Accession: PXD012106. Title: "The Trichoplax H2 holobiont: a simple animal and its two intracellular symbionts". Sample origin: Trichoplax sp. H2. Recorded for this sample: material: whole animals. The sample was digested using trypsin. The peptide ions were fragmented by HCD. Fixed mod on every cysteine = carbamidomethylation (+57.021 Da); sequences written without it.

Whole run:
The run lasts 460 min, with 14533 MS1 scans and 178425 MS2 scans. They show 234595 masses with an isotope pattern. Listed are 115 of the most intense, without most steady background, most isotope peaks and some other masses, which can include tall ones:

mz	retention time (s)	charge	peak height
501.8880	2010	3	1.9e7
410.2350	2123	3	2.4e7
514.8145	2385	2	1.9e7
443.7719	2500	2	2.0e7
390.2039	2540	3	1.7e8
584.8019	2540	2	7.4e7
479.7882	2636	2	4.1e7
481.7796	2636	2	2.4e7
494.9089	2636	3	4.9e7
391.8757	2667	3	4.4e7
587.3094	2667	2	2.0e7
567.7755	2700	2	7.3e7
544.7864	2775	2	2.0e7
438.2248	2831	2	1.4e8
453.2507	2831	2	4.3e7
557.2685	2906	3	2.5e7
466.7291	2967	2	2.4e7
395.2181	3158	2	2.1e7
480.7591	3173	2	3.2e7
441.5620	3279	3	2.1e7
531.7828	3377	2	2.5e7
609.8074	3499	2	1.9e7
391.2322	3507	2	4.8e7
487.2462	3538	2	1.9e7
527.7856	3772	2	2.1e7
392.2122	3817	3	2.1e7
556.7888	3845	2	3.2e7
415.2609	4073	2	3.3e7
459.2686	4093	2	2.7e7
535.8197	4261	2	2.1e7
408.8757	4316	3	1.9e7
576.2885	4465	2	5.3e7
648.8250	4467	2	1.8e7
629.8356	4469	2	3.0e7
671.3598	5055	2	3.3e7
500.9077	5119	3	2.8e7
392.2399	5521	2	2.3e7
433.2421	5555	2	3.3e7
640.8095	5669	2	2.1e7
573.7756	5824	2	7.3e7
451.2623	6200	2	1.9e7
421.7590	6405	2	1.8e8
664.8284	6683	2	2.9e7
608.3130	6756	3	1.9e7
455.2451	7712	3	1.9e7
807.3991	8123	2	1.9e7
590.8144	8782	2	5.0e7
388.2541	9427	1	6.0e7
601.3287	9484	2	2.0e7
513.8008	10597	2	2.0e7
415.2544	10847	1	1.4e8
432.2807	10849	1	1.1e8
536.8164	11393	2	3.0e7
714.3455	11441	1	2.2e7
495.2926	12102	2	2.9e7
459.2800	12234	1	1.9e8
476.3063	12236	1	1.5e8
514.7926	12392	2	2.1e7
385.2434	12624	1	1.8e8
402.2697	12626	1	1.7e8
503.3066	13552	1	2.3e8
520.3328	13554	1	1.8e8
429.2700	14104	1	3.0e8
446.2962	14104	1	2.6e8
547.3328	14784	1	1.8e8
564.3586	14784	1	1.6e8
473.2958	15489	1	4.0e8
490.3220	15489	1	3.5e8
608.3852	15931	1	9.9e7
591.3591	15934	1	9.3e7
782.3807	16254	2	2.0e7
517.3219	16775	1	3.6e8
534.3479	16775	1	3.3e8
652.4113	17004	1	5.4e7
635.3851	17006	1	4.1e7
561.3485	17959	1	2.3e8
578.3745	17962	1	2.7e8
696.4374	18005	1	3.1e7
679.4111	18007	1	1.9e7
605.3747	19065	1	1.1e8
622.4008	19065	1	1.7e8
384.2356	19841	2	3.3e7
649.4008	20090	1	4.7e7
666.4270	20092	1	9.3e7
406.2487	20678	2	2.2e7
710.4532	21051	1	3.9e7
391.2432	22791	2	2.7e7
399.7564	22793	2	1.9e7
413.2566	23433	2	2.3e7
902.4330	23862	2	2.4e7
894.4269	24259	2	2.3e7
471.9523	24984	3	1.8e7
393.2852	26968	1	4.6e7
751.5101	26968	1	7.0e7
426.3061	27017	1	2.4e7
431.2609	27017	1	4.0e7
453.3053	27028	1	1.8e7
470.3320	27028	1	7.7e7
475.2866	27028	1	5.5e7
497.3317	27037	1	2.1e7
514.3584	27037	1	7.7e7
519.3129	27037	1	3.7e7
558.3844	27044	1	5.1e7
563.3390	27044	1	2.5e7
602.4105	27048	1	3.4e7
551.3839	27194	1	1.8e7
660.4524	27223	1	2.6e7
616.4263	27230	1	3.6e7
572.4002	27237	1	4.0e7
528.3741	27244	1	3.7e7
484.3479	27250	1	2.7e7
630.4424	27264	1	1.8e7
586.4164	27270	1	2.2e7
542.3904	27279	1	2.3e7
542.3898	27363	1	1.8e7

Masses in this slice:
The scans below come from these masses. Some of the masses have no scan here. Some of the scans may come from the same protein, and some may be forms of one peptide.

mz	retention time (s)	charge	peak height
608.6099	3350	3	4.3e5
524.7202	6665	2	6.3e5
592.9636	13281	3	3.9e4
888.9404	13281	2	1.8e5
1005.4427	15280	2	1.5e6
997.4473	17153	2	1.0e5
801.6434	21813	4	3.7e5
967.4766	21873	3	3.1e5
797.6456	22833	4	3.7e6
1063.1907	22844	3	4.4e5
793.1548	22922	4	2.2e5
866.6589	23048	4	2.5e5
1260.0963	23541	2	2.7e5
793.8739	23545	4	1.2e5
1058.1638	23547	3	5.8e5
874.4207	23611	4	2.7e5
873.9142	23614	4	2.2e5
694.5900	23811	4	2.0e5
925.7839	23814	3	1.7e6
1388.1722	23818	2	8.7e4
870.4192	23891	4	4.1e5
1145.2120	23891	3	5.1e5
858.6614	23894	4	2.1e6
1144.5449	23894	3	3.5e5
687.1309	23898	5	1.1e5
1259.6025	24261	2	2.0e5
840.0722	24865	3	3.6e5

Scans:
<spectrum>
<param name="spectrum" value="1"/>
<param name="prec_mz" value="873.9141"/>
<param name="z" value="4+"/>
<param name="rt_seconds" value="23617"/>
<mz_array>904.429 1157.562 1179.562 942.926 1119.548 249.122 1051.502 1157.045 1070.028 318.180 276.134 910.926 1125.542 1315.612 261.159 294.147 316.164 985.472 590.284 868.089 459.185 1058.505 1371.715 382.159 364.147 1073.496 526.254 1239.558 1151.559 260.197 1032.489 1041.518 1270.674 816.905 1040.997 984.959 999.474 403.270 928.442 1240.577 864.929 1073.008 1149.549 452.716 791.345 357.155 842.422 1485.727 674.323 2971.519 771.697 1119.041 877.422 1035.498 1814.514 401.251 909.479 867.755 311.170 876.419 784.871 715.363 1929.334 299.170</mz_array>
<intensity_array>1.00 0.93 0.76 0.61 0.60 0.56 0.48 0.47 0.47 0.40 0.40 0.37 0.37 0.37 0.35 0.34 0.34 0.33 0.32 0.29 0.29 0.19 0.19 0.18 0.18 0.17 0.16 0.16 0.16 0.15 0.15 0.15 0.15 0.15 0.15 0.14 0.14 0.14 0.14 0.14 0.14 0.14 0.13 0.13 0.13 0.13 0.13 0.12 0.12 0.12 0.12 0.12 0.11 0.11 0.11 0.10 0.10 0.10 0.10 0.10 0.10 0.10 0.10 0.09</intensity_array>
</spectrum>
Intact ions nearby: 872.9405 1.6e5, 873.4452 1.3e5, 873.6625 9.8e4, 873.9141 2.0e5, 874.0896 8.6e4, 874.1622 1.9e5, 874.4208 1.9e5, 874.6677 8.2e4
Proposed sequence: FRCPETLFQPAFIGMESAGIHETTYNSIM[+15.9949]K isolated at M+1 (0.90)
Protein: a variant or close relative of Actin (actin, Q7YTV5, Trichoplax adhaerens)
Fragment matches:
294.147  y2
316.164  int. PAF
318.180  int. FIG
452.716  b7^2
526.254  b8^2
590.284  b9^2
674.323  b11^2
771.697  y21^3
791.345  b6
904.429  b7
910.926  y17-CH4SO^2
942.926  y17^2
999.474  y18^2
1040.997  y19-CH4SO^2
1051.502  b8
1073.008  y19^2
1151.559  a9
1157.045  y21^2
1179.562  b9
1239.558  y10

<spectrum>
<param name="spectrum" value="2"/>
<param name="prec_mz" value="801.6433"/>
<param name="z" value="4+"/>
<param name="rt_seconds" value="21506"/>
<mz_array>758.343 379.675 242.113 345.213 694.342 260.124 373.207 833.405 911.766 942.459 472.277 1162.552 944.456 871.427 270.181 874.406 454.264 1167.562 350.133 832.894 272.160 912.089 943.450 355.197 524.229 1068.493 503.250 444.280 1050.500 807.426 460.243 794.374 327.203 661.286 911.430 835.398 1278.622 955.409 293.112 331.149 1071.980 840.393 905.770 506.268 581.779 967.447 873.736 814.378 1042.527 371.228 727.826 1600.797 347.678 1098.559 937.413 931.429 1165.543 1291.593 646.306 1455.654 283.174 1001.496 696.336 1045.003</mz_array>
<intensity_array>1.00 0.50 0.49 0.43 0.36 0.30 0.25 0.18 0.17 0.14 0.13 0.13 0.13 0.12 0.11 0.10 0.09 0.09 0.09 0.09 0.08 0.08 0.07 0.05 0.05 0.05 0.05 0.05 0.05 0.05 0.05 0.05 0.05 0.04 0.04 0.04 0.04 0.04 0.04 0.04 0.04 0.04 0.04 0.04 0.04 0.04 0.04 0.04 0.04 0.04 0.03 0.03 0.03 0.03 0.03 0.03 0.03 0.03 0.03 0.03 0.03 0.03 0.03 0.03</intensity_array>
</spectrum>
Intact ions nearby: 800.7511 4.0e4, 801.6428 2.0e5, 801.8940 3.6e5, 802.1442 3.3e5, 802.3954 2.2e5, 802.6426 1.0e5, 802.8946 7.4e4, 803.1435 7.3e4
Proposed sequence: TTGIVLDSGDGVSHTVPIYEGYALPHAMM[+15.9949]R (0.55); or TTGIVLDSGDGVSHTVPIYEGYALPHAM[+15.9949]MR (0.45)
The site of the modification is ambiguous.
Protein: Actin (actin, Q7YTV5, Trichoplax adhaerens)
Fragment matches, assuming the first:
242.113  b3-H2O
260.124  b3
270.181  int. GIV
272.160  int. TGI
293.112  int. YE
331.149  y5^2
345.213  a4
347.678  y6-CH4SO^2
350.133  int. YEG
355.197  b4-H2O
371.228  int. TGIV
373.207  b4
379.675  y6^2
444.280  a5
454.264  b5-H2O
472.277  b5
503.250  int. PIYE
524.229  y4
581.779  y10^2
646.306  y11^2
661.286  y5
694.342  y6-CH4SO
727.826  y12^2
758.343  y6
807.426  y7-CH4SO
832.894  y14^2
835.398  y23^3
871.427  y7
873.736  y24^3
911.430  y25^3
942.459  y8
944.456  y26^3
1001.496  y17^2
1045.003  y18^2
1162.552  y10
1291.593  y11
1600.797  y14-CH4SO

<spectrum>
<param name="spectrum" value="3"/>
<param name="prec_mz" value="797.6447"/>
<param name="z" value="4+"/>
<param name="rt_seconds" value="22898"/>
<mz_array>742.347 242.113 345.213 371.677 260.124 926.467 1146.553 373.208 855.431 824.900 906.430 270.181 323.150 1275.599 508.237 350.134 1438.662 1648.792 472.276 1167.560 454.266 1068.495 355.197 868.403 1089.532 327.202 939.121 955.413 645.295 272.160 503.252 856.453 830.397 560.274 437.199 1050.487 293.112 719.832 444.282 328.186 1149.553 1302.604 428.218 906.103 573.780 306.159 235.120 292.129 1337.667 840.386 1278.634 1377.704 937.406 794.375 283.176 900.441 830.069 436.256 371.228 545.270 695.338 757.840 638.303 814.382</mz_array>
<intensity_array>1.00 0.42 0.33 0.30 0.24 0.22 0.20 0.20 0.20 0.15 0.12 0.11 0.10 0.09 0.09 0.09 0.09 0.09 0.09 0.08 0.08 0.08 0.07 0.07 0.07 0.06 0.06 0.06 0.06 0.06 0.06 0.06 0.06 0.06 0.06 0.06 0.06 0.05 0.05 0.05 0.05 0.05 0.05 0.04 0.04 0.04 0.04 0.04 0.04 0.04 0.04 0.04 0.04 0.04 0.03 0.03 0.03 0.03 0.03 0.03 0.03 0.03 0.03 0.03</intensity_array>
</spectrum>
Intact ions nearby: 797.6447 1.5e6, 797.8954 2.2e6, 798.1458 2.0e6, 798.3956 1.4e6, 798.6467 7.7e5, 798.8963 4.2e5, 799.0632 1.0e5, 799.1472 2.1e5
Proposed sequence: TTGIVLDSGDGVSHTVPIYEGYALPHAMMR (0.99)
Protein: Actin (actin, Q7YTV5, Trichoplax adhaerens)
Fragment matches:
235.120  int. PH
242.113  b3-H2O
260.124  b3
270.181  int. GIV
272.160  int. TGI
292.129  int. GYA
293.112  int. YE
306.159  y2
323.150  y5^2
328.186  int. VLD
345.213  a4
350.134  int. YEG
355.197  b4-H2O
371.228  int. TGIV
371.677  y6^2
373.208  b4
428.218  y7^2
437.199  y3
444.282  a5
454.266  b5-H2O
472.276  b5
503.252  int. PIYE
508.237  y4
545.270  y9^2
560.274  int. PIYEG
573.780  y10^2
638.303  y11^2
645.295  y5
719.832  y12^2
742.347  y6
824.900  y14^2
830.069  y23^3
830.397  y23^3 iso1
855.431  y7
868.403  y24^3
906.103  y25^3
906.430  y25^3 iso1
926.467  y8
939.121  y26^3
1089.532  y9
1146.553  y10
1275.599  y11
1438.662  y12
1648.792  y14

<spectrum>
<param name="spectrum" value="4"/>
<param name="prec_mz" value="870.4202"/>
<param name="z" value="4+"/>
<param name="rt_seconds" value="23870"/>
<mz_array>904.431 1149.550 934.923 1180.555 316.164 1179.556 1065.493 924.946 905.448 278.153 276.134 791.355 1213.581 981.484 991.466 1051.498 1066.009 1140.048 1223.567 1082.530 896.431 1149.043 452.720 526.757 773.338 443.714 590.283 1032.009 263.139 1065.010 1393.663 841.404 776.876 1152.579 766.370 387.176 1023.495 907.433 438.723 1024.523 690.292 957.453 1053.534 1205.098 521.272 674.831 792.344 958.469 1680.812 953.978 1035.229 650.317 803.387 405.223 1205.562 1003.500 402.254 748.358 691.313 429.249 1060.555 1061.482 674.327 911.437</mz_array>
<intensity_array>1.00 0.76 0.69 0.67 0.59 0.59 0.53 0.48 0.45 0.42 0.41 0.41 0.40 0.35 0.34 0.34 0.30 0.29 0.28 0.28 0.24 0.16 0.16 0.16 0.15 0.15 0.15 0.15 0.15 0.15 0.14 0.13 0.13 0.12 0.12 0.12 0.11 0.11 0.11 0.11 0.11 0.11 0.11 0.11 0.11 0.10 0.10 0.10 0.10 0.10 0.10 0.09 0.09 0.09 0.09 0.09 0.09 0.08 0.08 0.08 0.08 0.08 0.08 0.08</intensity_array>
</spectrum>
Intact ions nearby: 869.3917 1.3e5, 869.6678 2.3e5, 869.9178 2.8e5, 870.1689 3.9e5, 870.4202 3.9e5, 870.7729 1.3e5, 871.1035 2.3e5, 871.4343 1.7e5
Proposed sequence: FRCPETLFQPAFIGMESAGIHETTYNSIMK isolated at M+3 (0.90)
Protein: a variant or close relative of Actin (actin, Q7YTV5, Trichoplax adhaerens)
Fragment matches:
276.134  int. FQ
278.153  y2
316.164  int. PAF
387.176  b6-H2O^2
429.249  int. PAFI
443.714  b7-H2O^2
452.720  b7^2
590.283  b9^2
674.327  b11^2
674.831  b11^2 iso1
690.292  b5
766.370  y21^3
773.338  b6-H2O
791.355  b6
904.431  b7
934.923  y17^2
957.453  y8
991.466  y18^2
1051.498  b8
1061.482  b19-H2O^2
1065.010  y19^2
1140.048  y21-H2O^2
1149.043  y21^2
1149.550  y21^2 iso1
1179.556  b9
1180.555  b9 iso1
1205.562  y10-H2O
1223.567  y10
1393.663  y12

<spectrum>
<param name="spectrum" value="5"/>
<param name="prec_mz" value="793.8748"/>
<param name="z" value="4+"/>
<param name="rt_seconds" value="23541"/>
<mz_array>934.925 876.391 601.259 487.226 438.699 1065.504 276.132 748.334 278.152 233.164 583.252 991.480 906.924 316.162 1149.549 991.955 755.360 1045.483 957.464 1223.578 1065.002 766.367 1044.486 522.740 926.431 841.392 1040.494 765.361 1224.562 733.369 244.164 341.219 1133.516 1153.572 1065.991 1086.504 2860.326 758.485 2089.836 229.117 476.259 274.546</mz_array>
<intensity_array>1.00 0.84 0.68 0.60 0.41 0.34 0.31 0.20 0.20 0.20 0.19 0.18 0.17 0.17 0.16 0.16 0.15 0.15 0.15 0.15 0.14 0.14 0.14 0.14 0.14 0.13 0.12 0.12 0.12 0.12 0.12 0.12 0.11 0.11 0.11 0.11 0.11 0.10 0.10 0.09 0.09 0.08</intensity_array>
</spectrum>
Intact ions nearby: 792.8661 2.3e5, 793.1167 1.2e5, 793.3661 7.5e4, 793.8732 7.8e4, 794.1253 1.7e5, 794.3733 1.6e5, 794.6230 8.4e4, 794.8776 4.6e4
Proposed sequence: CPETLFQPAFIGMESAGIHETTYNSIMK (0.90)
Protein: a variant or close relative of Actin (actin, Q7YTV5, Trichoplax adhaerens)
Fragment matches:
276.132  int. FQ
278.152  y2
316.162  int. PAF
583.252  b5-H2O
601.259  b5
748.334  b6
766.367  y21^3
876.391  b7
926.431  y17-NH3^2
934.925  y17^2
957.464  y8
991.480  y18^2
1044.486  b9
1045.483  b9 iso1
1065.002  y19^2
1065.504  y19^2 iso1
1086.504  y9
1223.578  y10

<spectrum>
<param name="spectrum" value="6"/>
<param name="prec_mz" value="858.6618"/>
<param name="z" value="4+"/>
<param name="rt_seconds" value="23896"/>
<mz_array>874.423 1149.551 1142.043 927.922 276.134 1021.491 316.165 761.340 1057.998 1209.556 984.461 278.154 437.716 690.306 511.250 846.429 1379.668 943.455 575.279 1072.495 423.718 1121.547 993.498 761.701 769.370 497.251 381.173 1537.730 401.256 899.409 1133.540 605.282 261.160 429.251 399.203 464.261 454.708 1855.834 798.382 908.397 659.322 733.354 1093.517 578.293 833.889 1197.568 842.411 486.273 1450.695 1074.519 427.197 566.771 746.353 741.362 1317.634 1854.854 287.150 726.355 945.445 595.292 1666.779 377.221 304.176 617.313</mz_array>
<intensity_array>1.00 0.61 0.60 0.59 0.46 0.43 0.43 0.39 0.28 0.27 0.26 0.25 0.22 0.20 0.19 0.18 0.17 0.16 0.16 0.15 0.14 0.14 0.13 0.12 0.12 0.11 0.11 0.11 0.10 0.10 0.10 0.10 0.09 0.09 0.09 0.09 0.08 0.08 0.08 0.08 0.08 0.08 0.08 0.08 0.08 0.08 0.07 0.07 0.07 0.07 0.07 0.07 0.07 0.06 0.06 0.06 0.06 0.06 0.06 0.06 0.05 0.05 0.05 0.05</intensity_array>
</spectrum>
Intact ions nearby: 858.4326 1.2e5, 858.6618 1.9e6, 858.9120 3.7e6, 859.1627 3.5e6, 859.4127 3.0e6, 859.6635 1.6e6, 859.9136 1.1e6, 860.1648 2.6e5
Proposed sequence: FRCPEALFQPAFLGMESAGIHETTYNSVMK (0.99)
Protein: Actin (actin, Q7YTV5, Trichoplax adhaerens)
Fragment matches:
261.160  int. LF
276.134  int. FQ
278.154  y2
287.150  b2-NH3
304.176  b2
316.165  int. PAF
377.221  y3
381.173  b6^2
429.251  int. PAFL
437.716  b7^2
486.273  int. LFQP
511.250  b8^2
566.771  b9-NH3^2
575.279  b9^2
578.293  y5
605.282  y10^2
617.313  int. PAFLGM
659.322  b11^2
690.306  b5
741.362  y6
761.340  b6
761.701  y21^3
769.370  y14^2
833.889  y15^2
842.411  y7
846.429  a7
874.423  b7
899.409  y16^2
927.922  y17^2
943.455  y8
984.461  y18^2
993.498  a8
1021.491  b8
1057.998  y19^2
1072.495  y9
1093.517  y20^2
1133.540  y21-NH3^2
1142.043  y21^2
1149.551  b9
1197.568  y22-NH3^2
1209.556  y10
1317.634  b11
1379.668  y12
1450.695  y13
1537.730  y14
1666.779  y15
1854.854  y17

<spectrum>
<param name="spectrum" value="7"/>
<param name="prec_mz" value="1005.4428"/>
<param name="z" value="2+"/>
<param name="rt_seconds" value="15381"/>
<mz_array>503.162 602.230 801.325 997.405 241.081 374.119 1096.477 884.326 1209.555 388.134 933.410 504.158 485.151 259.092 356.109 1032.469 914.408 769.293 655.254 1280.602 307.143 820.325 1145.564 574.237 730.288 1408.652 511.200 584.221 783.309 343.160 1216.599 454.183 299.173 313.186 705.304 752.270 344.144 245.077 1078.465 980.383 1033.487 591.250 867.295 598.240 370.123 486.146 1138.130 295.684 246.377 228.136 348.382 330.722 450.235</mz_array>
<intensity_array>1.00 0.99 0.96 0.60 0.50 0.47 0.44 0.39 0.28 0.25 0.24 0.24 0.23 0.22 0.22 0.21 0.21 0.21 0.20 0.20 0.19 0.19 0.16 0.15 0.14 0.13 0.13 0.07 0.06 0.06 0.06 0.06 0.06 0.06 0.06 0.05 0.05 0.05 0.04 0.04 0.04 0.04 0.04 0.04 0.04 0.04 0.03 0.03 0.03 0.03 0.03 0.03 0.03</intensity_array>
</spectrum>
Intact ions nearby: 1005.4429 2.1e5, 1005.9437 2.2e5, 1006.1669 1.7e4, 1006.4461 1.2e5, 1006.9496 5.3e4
Proposed sequence: [+42.0106]-SEEDVQALVIDNGSGM[+15.9949]CK (0.99)
Protein: Actin (actin, Q7YTV5, Trichoplax adhaerens)
Fragment matches:
228.136  int. VQ
241.081  b2-H2O
245.077  int. ED
259.092  b2
299.173  int. VQA
307.143  y2
313.186  int. QAL
343.160  int. DVQ
344.144  int. EDV
356.109  int. EED-H2O
370.123  b3-H2O
374.119  int. EED
388.134  b3
454.183  y3
485.151  b4-H2O
503.162  b4
511.200  y4
574.237  a5
584.221  b5-H2O
591.250  y6-CH4SO
602.230  b5
655.254  y6
730.288  b6
752.270  y7-NH3
769.293  y7
783.309  b7-H2O
801.325  b7
820.325  y8-CH4SO
867.295  y8-NH3
884.326  y8
914.408  b8
933.410  y9-CH4SO
980.383  y9-NH3
997.405  y9
1078.465  y10-H2O
1096.477  y10
1145.564  y11-CH4SO
1209.555  y11
1216.599  y12-CH4SO
1280.602  y12
1408.652  y13

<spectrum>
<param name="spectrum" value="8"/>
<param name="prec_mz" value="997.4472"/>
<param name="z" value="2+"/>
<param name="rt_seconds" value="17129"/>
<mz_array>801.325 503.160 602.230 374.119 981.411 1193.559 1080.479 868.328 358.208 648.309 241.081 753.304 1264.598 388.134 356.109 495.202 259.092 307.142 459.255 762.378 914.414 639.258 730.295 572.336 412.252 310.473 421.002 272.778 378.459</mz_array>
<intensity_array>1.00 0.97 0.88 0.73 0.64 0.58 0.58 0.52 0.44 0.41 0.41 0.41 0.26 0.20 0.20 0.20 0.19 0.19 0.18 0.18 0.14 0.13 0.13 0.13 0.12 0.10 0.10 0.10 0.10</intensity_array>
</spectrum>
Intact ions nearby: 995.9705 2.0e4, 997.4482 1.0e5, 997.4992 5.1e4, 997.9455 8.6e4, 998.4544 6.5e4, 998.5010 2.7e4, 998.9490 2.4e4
Against scan 7, this peptide measures about 15.99 Da lighter. Recurring here: scan 7's b2, b3, b4, b5, b6, b7, b8 and y2. Shifted by that mass: scan 7's y4 to 495.202, y6 to 639.258, y7 to 753.304, y8 to 868.328, y9 to 981.411.
Proposed sequence: [+42.0106]-SEEDVQALVIDNGSGMCK (0.99)
Protein: Actin (actin, Q7YTV5, Trichoplax adhaerens)
Fragment matches:
241.081  b2-H2O
259.092  b2
307.142  y2
356.109  int. EED-H2O
374.119  int. EED
388.134  b3
412.252  int. VQAL
495.202  y4
503.160  b4
602.230  b5
639.258  y6
730.295  b6
753.304  y7
801.325  b7
868.328  y8
914.414  b8
981.411  y9
1080.479  y10
1193.559  y11
1264.598  y12

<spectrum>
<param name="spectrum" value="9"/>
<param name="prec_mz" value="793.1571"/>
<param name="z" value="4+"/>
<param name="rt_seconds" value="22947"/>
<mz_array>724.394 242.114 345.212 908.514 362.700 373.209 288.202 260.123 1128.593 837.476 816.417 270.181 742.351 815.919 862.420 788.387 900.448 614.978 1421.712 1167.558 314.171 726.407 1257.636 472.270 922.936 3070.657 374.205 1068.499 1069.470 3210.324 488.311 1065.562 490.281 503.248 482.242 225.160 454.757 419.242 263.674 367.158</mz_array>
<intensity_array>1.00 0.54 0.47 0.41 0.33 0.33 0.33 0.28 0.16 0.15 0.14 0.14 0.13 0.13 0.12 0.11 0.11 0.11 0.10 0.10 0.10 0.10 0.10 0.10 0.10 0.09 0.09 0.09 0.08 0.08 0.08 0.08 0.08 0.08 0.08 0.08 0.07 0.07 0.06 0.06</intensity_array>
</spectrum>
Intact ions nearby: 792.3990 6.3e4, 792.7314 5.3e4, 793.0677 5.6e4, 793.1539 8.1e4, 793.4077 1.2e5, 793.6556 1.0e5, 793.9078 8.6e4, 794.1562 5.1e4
Proposed sequence: TTGIVLDSGDGVSHTVPIYEGYALPHAMIR (0.90)
Protein: a variant or close relative of Actin (actin, Q7YTV5, Trichoplax adhaerens)
Fragment matches:
242.114  b3-H2O
260.123  b3
270.181  int. GIV
288.202  y2
314.171  y5^2
345.212  a4
362.700  y6^2
373.209  b4
374.205  int. PIY
419.242  y3
454.757  y8^2
472.270  b5
490.281  y4
503.248  int. PIYE
724.394  y6
815.919  y14^2
816.417  y14^2 iso1
837.476  y7
862.420  y24^3
908.514  y8
1128.593  y10
1257.636  y11

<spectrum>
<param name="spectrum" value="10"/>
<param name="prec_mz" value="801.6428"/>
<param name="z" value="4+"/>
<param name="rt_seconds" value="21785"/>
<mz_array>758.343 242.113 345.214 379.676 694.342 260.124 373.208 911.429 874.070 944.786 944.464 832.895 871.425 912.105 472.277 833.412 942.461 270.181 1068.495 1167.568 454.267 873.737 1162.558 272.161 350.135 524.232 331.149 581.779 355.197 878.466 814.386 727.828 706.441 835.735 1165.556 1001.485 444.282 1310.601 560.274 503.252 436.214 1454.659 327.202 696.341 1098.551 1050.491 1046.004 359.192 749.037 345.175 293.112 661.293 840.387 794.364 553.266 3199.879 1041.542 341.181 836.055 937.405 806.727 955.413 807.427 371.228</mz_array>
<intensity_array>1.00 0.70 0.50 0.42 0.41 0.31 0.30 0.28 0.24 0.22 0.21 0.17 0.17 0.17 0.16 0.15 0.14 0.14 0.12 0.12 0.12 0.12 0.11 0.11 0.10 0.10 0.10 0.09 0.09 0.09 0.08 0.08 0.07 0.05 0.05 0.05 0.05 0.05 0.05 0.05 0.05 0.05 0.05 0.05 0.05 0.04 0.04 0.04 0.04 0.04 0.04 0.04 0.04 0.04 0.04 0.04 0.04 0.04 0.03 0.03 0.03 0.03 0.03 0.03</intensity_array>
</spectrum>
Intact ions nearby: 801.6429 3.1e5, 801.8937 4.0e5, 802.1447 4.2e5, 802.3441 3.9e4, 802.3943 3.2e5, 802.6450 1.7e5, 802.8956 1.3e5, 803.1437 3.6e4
Against scan 3, this peptide measures about 15.99 Da heavier. The peaks in common include scan 3's b3, b4 and b5. Shifted by that mass, divided by the ion's charge: that scan's y4 to 524.232, y5 to 661.293, y5^2 to 331.149, y6 to 758.343, y6^2 to 379.676.
Proposed sequence: TTGIVLDSGDGVSHTVPIYEGYALPHAMM[+15.9949]R (0.55); or TTGIVLDSGDGVSHTVPIYEGYALPHAM[+15.9949]MR (0.45)
The site of the modification is ambiguous.
Protein: Actin (actin, Q7YTV5, Trichoplax adhaerens)
Fragment matches, assuming the first:
242.113  b3-H2O
260.124  b3
270.181  int. GIV
272.161  int. TGI
293.112  int. YE
331.149  y5^2
345.214  a4
350.135  int. YEG
355.197  b4-H2O
371.228  int. TGIV
373.208  b4
379.676  y6^2
436.214  y7^2
444.282  a5
454.267  b5-H2O
472.277  b5
503.252  int. PIYE
524.232  y4
553.266  y9^2
560.274  int. PIYEG
581.779  y10^2
661.293  y5
694.342  y6-CH4SO
727.828  y12^2
749.037  y20^3
758.343  y6
807.427  y7-CH4SO
832.895  y14^2
871.425  y7
873.737  y24^3
874.070  y24^3 iso1
878.466  y8-CH4SO
911.429  y25^3
942.461  y8
944.464  y26^3
1001.485  y17^2
1098.551  y10-CH4SO
1162.558  y10
1454.659  y12

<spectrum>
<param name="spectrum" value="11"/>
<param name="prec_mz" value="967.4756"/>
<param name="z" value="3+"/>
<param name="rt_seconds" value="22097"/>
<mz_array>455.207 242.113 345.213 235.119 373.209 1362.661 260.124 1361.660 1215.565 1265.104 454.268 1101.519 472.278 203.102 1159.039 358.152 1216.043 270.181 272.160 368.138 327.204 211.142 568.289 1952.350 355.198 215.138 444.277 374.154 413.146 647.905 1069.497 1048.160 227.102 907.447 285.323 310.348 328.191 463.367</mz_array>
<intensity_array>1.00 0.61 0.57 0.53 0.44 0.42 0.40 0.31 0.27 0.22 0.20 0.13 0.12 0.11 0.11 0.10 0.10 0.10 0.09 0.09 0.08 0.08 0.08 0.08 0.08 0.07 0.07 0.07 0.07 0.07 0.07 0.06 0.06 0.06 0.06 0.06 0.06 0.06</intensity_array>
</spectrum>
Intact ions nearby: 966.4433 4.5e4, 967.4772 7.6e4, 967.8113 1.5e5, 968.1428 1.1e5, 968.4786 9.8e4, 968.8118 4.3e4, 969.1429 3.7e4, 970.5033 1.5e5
Against scan 9, the neutral mass is about 269.19 Da lighter. Recurring here: scan 9's b3, b4 and b5. Moved by the same mass: scan 9's y6 to 455.207 (y4 here), y7 to 568.289 (y5 here).
Proposed sequence: TTGIVLDSGDGVSHTVPIYEGYALPHAM (0.90)
Protein: Actin (actin, Q7YTV5, Trichoplax adhaerens)
Fragment matches:
203.102  b2
211.142  int. PI
235.119  int. PH
242.113  b3-H2O
260.124  b3
270.181  int. GIV
272.160  int. TGI
345.213  a4
355.198  b4-H2O
358.152  y3
373.209  b4
454.268  b5-H2O
455.207  y4
472.278  b5
568.289  y5
1361.660  y12
1362.661  y12 iso1

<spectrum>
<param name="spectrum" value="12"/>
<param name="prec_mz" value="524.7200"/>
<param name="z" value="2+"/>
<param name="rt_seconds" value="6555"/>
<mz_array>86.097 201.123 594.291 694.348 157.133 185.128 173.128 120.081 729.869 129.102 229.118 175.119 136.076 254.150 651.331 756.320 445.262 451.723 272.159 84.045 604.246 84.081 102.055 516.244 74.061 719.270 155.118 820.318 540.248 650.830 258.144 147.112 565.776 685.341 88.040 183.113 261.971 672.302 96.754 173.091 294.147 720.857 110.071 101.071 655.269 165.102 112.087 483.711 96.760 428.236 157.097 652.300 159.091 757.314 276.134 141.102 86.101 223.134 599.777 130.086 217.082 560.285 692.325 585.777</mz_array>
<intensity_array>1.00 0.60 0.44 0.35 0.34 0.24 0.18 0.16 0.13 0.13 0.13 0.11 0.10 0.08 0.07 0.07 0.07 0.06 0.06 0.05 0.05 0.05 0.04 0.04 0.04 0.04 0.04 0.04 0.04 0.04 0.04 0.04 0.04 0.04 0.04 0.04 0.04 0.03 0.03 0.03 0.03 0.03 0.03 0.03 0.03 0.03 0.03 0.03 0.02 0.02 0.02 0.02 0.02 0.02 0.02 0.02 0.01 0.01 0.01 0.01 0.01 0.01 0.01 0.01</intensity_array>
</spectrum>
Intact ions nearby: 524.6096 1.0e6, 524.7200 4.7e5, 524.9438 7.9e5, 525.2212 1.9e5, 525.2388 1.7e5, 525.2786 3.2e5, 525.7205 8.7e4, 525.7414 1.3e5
Proposed sequence: DLTDYM[+15.9949]M[+15.9949]K (0.99)
Protein: Actin (actin, Q7YTV5, Trichoplax adhaerens)
Fragment matches:
74.061  immonium T
84.081  immonium K-NH3
86.097  immonium L/I
88.040  a1
129.102  y1-H2O
130.086  y1-NH3
136.076  immonium Y
147.112  y1
201.123  a2
229.118  b2
294.147  y2
540.248  y4-CH4SO
604.246  y4
655.269  y5-CH4SO
719.270  y5
756.320  y6-CH4SO
820.318  y6

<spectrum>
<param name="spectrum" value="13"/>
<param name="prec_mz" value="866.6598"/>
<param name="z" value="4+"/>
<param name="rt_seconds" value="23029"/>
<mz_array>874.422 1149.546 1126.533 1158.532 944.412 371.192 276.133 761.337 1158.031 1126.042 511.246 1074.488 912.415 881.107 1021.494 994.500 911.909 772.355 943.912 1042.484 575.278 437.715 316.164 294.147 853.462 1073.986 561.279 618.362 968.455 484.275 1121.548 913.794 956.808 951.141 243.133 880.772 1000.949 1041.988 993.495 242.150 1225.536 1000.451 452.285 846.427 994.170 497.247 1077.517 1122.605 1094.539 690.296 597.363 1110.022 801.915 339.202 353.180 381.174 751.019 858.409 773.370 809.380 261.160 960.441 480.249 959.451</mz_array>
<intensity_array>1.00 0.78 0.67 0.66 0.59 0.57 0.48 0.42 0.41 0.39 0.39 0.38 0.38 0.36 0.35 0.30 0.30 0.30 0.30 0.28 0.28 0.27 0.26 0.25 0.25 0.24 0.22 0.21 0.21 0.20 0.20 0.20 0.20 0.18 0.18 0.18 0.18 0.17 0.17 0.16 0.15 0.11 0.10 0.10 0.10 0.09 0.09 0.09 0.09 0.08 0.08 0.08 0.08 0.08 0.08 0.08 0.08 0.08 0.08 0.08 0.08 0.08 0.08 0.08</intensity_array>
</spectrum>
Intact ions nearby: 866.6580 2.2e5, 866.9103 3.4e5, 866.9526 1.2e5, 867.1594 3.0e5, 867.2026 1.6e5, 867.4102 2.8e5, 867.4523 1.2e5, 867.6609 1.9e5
Compared with scan 6, the neutral mass is about 31.99 Da heavier. The peaks in common include that scan's b6, b6^2, b7, b7^2, b8, b8^2, b9 and b9^2. Shifted by that mass, divided by the ion's charge: that scan's y17^2 to 943.912, y18^2 to 1000.451, y19^2 to 1073.986, y21^2 to 1158.031, y21^3 to 772.355.
Proposed sequence: FRCPEALFQPAFLGM[+15.9949]ESAGIHETTYNSVM[+15.9949]K (0.90)
Protein: Actin (actin, Q7YTV5, Trichoplax adhaerens)
Fragment matches:
242.150  int. AGI
294.147  y2
316.164  int. PAF
381.174  b6^2
437.715  b7^2
480.249  y4
511.246  b8^2
575.278  b9^2
690.296  b5
761.337  b6
772.355  y21^3
846.427  a7
858.409  y7
874.422  b7
911.909  y17-CH4SO^2
912.415  y17-CH4SO^2 iso1
943.912  y17^2
944.412  y17^2 iso1
959.451  y8
968.455  y26^3
993.495  a8
1000.451  y18^2
1000.949  y18^2 iso1
1021.494  b8
1041.988  y19-CH4SO^2
1042.484  y19-CH4SO^2 iso1
1073.986  y19^2
1074.488  y19^2 iso1
1121.548  a9
1126.042  y21-CH4SO^2
1126.533  y21-CH4SO^2 iso1
1149.546  b9
1158.031  y21^2
1158.532  y21^2 iso1
1225.536  y10

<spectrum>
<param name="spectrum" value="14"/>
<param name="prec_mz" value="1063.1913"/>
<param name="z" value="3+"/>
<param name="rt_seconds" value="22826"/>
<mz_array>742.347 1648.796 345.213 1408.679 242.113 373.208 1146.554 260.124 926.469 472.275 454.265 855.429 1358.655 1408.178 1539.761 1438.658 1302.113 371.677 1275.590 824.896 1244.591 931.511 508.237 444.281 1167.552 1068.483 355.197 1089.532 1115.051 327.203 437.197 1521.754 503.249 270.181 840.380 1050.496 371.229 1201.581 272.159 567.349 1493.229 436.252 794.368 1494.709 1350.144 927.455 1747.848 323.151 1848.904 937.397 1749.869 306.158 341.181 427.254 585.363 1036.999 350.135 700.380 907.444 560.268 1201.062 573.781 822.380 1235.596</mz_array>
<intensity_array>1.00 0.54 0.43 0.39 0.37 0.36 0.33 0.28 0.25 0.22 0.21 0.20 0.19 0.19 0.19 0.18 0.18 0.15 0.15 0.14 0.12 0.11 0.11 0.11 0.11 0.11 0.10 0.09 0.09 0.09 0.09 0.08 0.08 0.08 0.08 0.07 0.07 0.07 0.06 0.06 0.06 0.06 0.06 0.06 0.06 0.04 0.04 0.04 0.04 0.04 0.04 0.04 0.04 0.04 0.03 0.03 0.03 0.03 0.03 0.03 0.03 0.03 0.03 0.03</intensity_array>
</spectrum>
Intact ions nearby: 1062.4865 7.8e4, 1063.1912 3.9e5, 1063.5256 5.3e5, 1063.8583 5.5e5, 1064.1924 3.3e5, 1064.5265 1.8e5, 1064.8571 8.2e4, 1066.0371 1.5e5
Same neutral mass as scan 3, in a different charge state. The peaks in common include scan 3's y8, y9, y10, y10^2, y11, y12, y14 and y14^2.
Proposed sequence: TTGIVLDSGDGVSHTVPIYEGYALPHAMMR (0.99)
Protein: Actin (actin, Q7YTV5, Trichoplax adhaerens)
Fragment matches:
242.113  b3-H2O
260.124  b3
270.181  int. GIV
272.159  int. TGI
306.158  y2
323.151  y5^2
345.213  a4
350.135  int. YEG
355.197  b4-H2O
371.229  int. TGIV
371.677  y6^2
373.208  b4
437.197  y3
444.281  a5
454.265  b5-H2O
472.275  b5
503.249  int. PIYE
508.237  y4
560.268  int. PIYEG
567.349  b6-H2O
573.781  y10^2
585.363  b6
700.380  b7
742.347  y6
824.896  y14^2
855.429  y7
926.469  y8
1036.999  y18^2
1089.532  y9
1115.051  y20^2
1146.554  y10
1201.062  y22^2
1235.596  y23-H2O^2
1244.591  y23^2
1275.590  y11
1302.113  y24^2
1350.144  y25-NH3^2
1358.655  y25^2
1408.178  y26^2
1408.679  y26^2 iso1
1438.658  y12
1493.229  y28^2
1521.754  b16-H2O
1539.761  b16
1648.796  y14
1747.848  y15
1848.904  y16

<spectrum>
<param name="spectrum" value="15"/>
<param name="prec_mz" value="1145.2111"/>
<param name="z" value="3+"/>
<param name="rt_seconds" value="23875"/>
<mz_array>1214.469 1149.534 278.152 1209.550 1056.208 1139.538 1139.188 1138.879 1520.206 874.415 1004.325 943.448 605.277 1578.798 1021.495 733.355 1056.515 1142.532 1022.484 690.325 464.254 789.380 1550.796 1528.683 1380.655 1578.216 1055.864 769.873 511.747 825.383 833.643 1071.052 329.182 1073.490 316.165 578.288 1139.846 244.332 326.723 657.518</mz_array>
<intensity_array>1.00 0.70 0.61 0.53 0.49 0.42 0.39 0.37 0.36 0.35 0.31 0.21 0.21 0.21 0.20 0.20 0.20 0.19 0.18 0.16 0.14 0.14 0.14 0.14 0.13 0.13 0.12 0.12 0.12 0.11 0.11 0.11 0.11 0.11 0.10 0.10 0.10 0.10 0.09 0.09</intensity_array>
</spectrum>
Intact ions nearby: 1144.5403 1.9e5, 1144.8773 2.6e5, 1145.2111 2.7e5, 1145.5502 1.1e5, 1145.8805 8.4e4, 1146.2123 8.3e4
Proposed sequence: FRCPEALFQPAFLGMESAGIHETTYNSVMK isolated at M+2 (0.90)
Protein: Actin (actin, Q7YTV5, Trichoplax adhaerens)
Fragment matches:
278.152  y2
316.165  int. PAF
329.182  int. SAGI
464.254  y4
578.288  y5
605.277  y10^2
690.325  y12^2
789.380  b13^2
825.383  y7-NH3
874.415  b7
943.448  y8
1021.495  b8
1138.879  parent-NH3^3
1149.534  b9
1209.550  y10

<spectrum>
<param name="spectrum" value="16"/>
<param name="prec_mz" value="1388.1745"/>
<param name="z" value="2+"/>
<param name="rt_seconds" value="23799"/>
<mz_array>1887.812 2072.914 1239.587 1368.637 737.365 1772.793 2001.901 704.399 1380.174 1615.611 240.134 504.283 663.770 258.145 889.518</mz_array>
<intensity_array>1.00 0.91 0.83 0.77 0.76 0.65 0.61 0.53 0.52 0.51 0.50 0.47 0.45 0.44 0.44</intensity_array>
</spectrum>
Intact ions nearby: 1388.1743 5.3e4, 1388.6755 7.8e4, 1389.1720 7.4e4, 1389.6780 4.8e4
Proposed sequence: EKLAYVALDFEQEMQTAASSSSLEK (0.90)
Protein: Actin (actin, Q7YTV5, Trichoplax adhaerens)
Fragment matches:
240.134  b2-H2O
258.145  b2
704.399  b6
737.365  y7
1239.587  y12
1368.637  y13
1772.793  y16
1887.812  y17

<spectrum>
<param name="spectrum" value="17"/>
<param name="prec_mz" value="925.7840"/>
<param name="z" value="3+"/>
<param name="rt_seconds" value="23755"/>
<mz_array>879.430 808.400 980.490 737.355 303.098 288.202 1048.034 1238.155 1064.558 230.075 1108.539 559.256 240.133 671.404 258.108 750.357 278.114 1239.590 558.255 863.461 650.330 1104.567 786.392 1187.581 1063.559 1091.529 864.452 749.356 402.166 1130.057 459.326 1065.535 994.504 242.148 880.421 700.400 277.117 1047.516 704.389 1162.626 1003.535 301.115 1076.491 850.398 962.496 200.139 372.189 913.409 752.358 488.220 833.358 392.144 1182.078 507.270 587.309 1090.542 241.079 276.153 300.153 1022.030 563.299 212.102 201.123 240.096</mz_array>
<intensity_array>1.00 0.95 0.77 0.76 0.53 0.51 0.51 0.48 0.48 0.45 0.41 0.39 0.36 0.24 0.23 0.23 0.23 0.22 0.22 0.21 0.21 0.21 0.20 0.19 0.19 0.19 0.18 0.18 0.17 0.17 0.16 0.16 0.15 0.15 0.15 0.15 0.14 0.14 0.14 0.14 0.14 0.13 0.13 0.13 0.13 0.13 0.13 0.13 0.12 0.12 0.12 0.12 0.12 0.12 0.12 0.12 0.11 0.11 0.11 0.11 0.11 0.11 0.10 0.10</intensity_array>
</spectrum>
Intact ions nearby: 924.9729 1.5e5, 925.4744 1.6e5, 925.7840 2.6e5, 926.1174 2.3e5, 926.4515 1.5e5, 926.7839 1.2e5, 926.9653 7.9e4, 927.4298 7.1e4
The same neutral mass as scan 16, in a different charge state. The peaks in common include that scan's b6, y7 and y12.
Proposed sequence: EKLAYVALDFEQEMQTAASSSSLEK (0.90)
Protein: Actin (actin, Q7YTV5, Trichoplax adhaerens)
Fragment matches:
240.133  b2-H2O
276.153  y2
300.153  int. ALD
392.144  int. DFE
563.299  y5
587.309  b5-H2O
650.330  y6
704.389  b6
737.355  y7
808.400  y8
879.430  y9
980.490  y10
1003.535  b9
1090.542  y11-H2O
1091.529  y11-NH3
1108.539  y11
1239.590  y12

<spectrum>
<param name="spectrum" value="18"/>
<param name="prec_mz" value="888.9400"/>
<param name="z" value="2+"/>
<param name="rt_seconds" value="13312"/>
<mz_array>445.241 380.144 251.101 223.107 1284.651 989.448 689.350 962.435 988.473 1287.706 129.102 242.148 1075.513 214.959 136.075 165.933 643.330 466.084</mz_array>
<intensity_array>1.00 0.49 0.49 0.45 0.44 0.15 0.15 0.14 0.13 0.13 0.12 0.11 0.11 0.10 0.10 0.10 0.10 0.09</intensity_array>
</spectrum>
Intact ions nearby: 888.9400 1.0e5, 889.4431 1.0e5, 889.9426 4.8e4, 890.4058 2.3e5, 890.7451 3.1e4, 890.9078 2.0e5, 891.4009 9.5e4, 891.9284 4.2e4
Proposed sequence: SYELPDGQVVTIGNER (0.90)
Protein: a variant or close relative of Actin (actin, Q7YTV5, Trichoplax adhaerens)
Fragment matches:
136.075  immonium Y
223.107  a2
251.101  b2
380.144  b3
689.350  y6
989.448  b9
1284.651  y12

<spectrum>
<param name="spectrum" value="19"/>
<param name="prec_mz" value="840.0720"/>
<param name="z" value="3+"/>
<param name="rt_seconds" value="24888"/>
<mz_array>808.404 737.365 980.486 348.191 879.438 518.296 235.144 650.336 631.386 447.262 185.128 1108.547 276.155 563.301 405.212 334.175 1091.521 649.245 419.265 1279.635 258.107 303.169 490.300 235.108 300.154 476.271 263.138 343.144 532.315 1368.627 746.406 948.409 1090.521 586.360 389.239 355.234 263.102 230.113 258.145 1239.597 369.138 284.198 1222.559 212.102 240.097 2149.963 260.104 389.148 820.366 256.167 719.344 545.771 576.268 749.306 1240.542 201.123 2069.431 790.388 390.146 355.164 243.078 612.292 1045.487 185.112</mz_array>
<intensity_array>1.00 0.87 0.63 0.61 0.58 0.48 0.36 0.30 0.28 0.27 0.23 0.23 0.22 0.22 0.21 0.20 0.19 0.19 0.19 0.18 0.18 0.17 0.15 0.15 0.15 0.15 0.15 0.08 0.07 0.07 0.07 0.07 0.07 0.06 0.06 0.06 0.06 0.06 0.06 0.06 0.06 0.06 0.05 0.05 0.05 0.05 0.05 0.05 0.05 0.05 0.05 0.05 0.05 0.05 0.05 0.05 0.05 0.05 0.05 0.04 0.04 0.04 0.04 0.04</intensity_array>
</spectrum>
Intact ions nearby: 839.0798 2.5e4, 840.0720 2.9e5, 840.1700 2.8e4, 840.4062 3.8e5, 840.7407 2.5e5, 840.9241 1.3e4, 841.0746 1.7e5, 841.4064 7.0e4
Against scan 17, this peptide measures about 257.14 Da lighter. The peaks in common include that scan's y5, y6, y7, y8, y9, y10, y11 and y12. Moved by the same mass: that scan's b6 to 447.262 (b4 here), b9 to 746.406 (b7 here).
Proposed sequence: LAYVALDFEQEMQTAASSSSLEK (0.99)
Protein: Actin (actin, Q7YTV5, Trichoplax adhaerens)
Fragment matches:
185.128  b2
201.123  int. SL
212.102  int. QT-H2O
230.113  int. QT
235.108  int. AY
235.144  int. YV-CO
240.097  int. EQ-H2O
258.107  int. EQ
258.145  y2-H2O
260.104  int. MQ
263.102  int. DF
263.138  int. YV
276.155  y2
284.198  int. VAL
300.154  int. ALD
334.175  int. AYV
348.191  b3
389.148  int. QEM
389.239  y3
405.212  int. AYVA
419.265  a4
447.262  b4
476.271  y4
490.300  a5
518.296  b5
545.771  y11-H2O^2
563.301  y5
631.386  b6
650.336  y6
737.365  y7
746.406  b7
790.388  y8-H2O
808.404  y8
879.438  y9
980.486  y10
1091.521  y11-NH3
1108.547  y11
1222.559  y12-NH3
1239.597  y12
1368.627  y13

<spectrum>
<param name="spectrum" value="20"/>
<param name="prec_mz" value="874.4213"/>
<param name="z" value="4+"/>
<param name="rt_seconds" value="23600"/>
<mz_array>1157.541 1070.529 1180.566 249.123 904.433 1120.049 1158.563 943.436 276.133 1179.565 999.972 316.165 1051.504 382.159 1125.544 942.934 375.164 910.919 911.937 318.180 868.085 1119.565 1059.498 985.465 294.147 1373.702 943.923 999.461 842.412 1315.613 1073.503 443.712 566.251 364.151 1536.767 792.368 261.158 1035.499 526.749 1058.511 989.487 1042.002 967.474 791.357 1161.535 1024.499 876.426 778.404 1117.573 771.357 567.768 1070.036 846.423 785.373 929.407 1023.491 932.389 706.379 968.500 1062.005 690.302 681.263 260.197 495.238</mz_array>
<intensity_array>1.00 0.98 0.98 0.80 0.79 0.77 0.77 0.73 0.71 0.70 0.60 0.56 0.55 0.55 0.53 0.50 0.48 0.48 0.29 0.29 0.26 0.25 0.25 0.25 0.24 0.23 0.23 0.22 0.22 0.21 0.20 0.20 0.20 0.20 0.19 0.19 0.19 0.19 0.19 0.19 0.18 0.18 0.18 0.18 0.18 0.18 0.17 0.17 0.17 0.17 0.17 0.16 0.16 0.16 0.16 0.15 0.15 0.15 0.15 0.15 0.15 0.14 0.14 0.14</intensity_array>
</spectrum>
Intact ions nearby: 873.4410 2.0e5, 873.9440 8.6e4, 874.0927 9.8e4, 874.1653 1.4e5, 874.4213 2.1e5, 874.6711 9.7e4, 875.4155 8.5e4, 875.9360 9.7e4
Proposed sequence: FRCPETLFQPAFIGMESAGIHETTYNSIM[+15.9949]K isolated at M+3 (0.85); or something else (0.15)
Protein: a variant or close relative of Actin (actin, Q7YTV5, Trichoplax adhaerens)
Fragment matches:
294.147  y2
443.712  b7-H2O^2
690.302  b5
771.357  y6
791.357  b6
792.368  b6 iso1
904.433  b7
942.934  y17^2
943.436  y17^2 iso1
967.474  y18-CH4SO^2
999.461  y18^2
999.972  y18^2 iso1
1042.002  b18^2
1051.504  b8
1062.005  b19-NH3^2
1161.535  b9-H2O
1179.565  b9
1180.566  b9 iso1

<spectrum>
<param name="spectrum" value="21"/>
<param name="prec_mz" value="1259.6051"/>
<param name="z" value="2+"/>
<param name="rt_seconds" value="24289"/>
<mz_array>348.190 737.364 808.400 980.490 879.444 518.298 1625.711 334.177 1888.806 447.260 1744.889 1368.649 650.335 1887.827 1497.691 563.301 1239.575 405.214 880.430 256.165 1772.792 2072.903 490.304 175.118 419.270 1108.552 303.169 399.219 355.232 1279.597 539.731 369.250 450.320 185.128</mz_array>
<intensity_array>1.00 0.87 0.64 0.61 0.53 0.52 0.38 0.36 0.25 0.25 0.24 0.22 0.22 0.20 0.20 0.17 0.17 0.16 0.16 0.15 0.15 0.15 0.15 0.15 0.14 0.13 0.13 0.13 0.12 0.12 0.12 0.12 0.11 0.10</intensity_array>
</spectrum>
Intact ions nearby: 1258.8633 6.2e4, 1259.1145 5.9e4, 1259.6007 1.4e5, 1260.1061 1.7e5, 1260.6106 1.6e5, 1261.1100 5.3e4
Same neutral mass as scan 19, at another charge, but 10 min earlier. Recurring here: that scan's y6, y7, y8, y9, y10, y11, y12 and y13.
Proposed sequence: LAYVALDFEQEMQTAASSSSLEK (0.99)
Protein: Actin (actin, Q7YTV5, Trichoplax adhaerens)
Fragment matches:
185.128  b2
334.177  int. AYV
348.190  b3
405.214  int. AYVA
447.260  b4
490.304  a5
518.298  b5
563.301  y5
650.335  y6
737.364  y7
808.400  y8
879.444  y9
980.490  y10
1108.552  y11
1239.575  y12
1279.597  b11
1368.649  y13
1625.711  y15
1772.792  y16
1887.827  y17

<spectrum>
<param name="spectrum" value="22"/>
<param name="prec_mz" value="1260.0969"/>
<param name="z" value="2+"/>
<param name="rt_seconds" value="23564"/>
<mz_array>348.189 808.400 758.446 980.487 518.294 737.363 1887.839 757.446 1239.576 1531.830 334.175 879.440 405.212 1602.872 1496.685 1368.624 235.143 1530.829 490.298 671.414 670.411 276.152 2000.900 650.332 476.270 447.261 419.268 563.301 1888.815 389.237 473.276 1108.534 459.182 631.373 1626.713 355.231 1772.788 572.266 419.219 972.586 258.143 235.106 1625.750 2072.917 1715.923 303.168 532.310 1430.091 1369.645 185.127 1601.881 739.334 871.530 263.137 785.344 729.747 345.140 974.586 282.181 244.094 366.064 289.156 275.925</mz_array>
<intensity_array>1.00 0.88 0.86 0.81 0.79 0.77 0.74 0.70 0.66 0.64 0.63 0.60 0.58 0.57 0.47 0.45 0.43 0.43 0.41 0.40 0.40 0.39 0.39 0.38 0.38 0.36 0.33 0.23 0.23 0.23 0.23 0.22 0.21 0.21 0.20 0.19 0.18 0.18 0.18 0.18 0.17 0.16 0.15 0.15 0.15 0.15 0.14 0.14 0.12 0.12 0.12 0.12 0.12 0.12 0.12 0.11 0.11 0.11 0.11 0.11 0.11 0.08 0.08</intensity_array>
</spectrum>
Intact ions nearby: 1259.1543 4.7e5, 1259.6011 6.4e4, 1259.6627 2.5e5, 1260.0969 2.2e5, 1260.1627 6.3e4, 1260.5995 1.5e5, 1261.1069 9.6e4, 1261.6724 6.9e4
Proposed sequence: LAYVALDFEQEMQTAASSSSLEK isolated at M+1 (0.65); or LAYVALDFEQ[+0.9840]EMQTAASSSSLEK (0.10); or something else (0.25)
The extra dalton could be deamidation or an isotope peak.
Protein: Actin (actin, Q7YTV5, Trichoplax adhaerens), if the peptide is right
Fragment matches, assuming the first:
185.127  b2
235.106  int. AY
235.143  int. YV-CO
258.143  y2-H2O
263.137  int. YV
276.152  y2
334.175  int. AYV
348.189  b3
389.237  y3
405.212  int. AYVA
447.261  b4
476.270  y4
490.298  a5
518.294  b5
563.301  y5
631.373  b6
650.332  y6
737.363  y7
808.400  y8
879.440  y9
980.487  y10
1108.534  y11
1239.576  y12
1368.624  y13
1496.685  y14
1772.788  y16
1887.839  y17
2000.900  y18

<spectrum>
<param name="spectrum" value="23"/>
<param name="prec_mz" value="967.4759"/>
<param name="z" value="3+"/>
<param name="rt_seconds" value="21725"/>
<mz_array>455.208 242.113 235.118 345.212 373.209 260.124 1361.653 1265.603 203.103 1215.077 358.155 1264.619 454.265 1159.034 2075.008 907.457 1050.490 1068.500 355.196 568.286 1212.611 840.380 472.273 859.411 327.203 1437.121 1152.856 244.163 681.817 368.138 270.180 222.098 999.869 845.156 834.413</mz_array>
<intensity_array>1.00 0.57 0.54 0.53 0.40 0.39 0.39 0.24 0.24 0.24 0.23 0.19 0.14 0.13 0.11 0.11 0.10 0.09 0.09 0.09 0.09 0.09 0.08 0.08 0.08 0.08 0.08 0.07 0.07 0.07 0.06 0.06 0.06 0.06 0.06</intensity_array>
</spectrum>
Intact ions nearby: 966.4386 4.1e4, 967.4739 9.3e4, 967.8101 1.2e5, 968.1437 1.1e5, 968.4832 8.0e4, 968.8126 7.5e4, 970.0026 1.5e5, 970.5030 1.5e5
The same precursor as scan 11, but 6 min earlier. Recurring here: that scan's b2, b3, b4, b5, y3, y4, y5 and y12.
Proposed sequence: TTGIVLDSGDGVSHTVPIYEGYALPHAM (0.90)
Protein: Actin (actin, Q7YTV5, Trichoplax adhaerens)
Fragment matches:
203.103  b2
235.118  int. PH
242.113  b3-H2O
260.124  b3
270.180  int. GIV
345.212  a4
355.196  b4-H2O
358.155  y3
373.209  b4
454.265  b5-H2O
455.208  y4
472.273  b5
568.286  y5
859.411  y8
1215.077  y23^2
1361.653  y12

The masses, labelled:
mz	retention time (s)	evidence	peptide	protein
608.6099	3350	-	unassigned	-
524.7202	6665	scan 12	DLTDYM[+15.9949]M[+15.9949]K	actin
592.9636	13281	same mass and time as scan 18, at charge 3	SYELPDGQVVTIGNER	a variant or close relative of actin
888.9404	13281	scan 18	SYELPDGQVVTIGNER	a variant or close relative of actin
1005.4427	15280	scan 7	[+42.0106]-SEEDVQALVIDNGSGM[+15.9949]CK	actin
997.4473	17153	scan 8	[+42.0106]-SEEDVQALVIDNGSGMCK	actin
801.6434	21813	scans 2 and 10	TTGIVLDSGDGVSHTVPIYEGYALPHAMM[+15.9949]R (site uncertain)	actin
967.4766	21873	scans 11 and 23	TTGIVLDSGDGVSHTVPIYEGYALPHAM	actin
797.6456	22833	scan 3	TTGIVLDSGDGVSHTVPIYEGYALPHAMMR	actin
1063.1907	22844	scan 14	TTGIVLDSGDGVSHTVPIYEGYALPHAMMR	actin
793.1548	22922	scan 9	TTGIVLDSGDGVSHTVPIYEGYALPHAMIR	a variant or close relative of actin
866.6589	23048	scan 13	FRCPEALFQPAFLGM[+15.9949]ESAGIHETTYNSVM[+15.9949]K	actin
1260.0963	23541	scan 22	LAYVALDFEQEMQTAASSSSLEK isolated at M+1 (uncertain)	actin, if the peptide is right
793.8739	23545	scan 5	CPETLFQPAFIGMESAGIHETTYNSIMK	a variant or close relative of actin
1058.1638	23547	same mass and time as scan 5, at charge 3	CPETLFQPAFIGMESAGIHETTYNSIMK	a variant or close relative of actin
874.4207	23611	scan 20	FRCPETLFQPAFIGMESAGIHETTYNSIM[+15.9949]K isolated at M+3	a variant or close relative of actin
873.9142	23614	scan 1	FRCPETLFQPAFIGMESAGIHETTYNSIM[+15.9949]K isolated at M+1	a variant or close relative of actin
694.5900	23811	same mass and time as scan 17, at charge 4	EKLAYVALDFEQEMQTAASSSSLEK	actin
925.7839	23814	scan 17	EKLAYVALDFEQEMQTAASSSSLEK	actin
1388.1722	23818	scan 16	EKLAYVALDFEQEMQTAASSSSLEK	actin
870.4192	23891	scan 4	FRCPETLFQPAFIGMESAGIHETTYNSIMK isolated at M+3	a variant or close relative of actin
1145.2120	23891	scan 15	FRCPEALFQPAFLGMESAGIHETTYNSVMK isolated at M+2	actin
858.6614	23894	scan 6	FRCPEALFQPAFLGMESAGIHETTYNSVMK	actin
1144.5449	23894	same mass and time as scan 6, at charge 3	FRCPEALFQPAFLGMESAGIHETTYNSVMK	actin
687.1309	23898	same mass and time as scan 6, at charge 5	FRCPEALFQPAFLGMESAGIHETTYNSVMK	actin
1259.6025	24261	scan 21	LAYVALDFEQEMQTAASSSSLEK	actin
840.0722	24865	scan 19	LAYVALDFEQEMQTAASSSSLEK	actin

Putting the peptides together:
- Scans 1, 2, 3, 4, 5, 6, 7, 8, 9, 10, 11, 12, 13, 14, 15, 16, 17, 18, 19, 20, 21 and 23: 11 peptides of Actin (actin, Q7YTV5, Trichoplax adhaerens) or of its close relatives. Scan 22 may belong here too.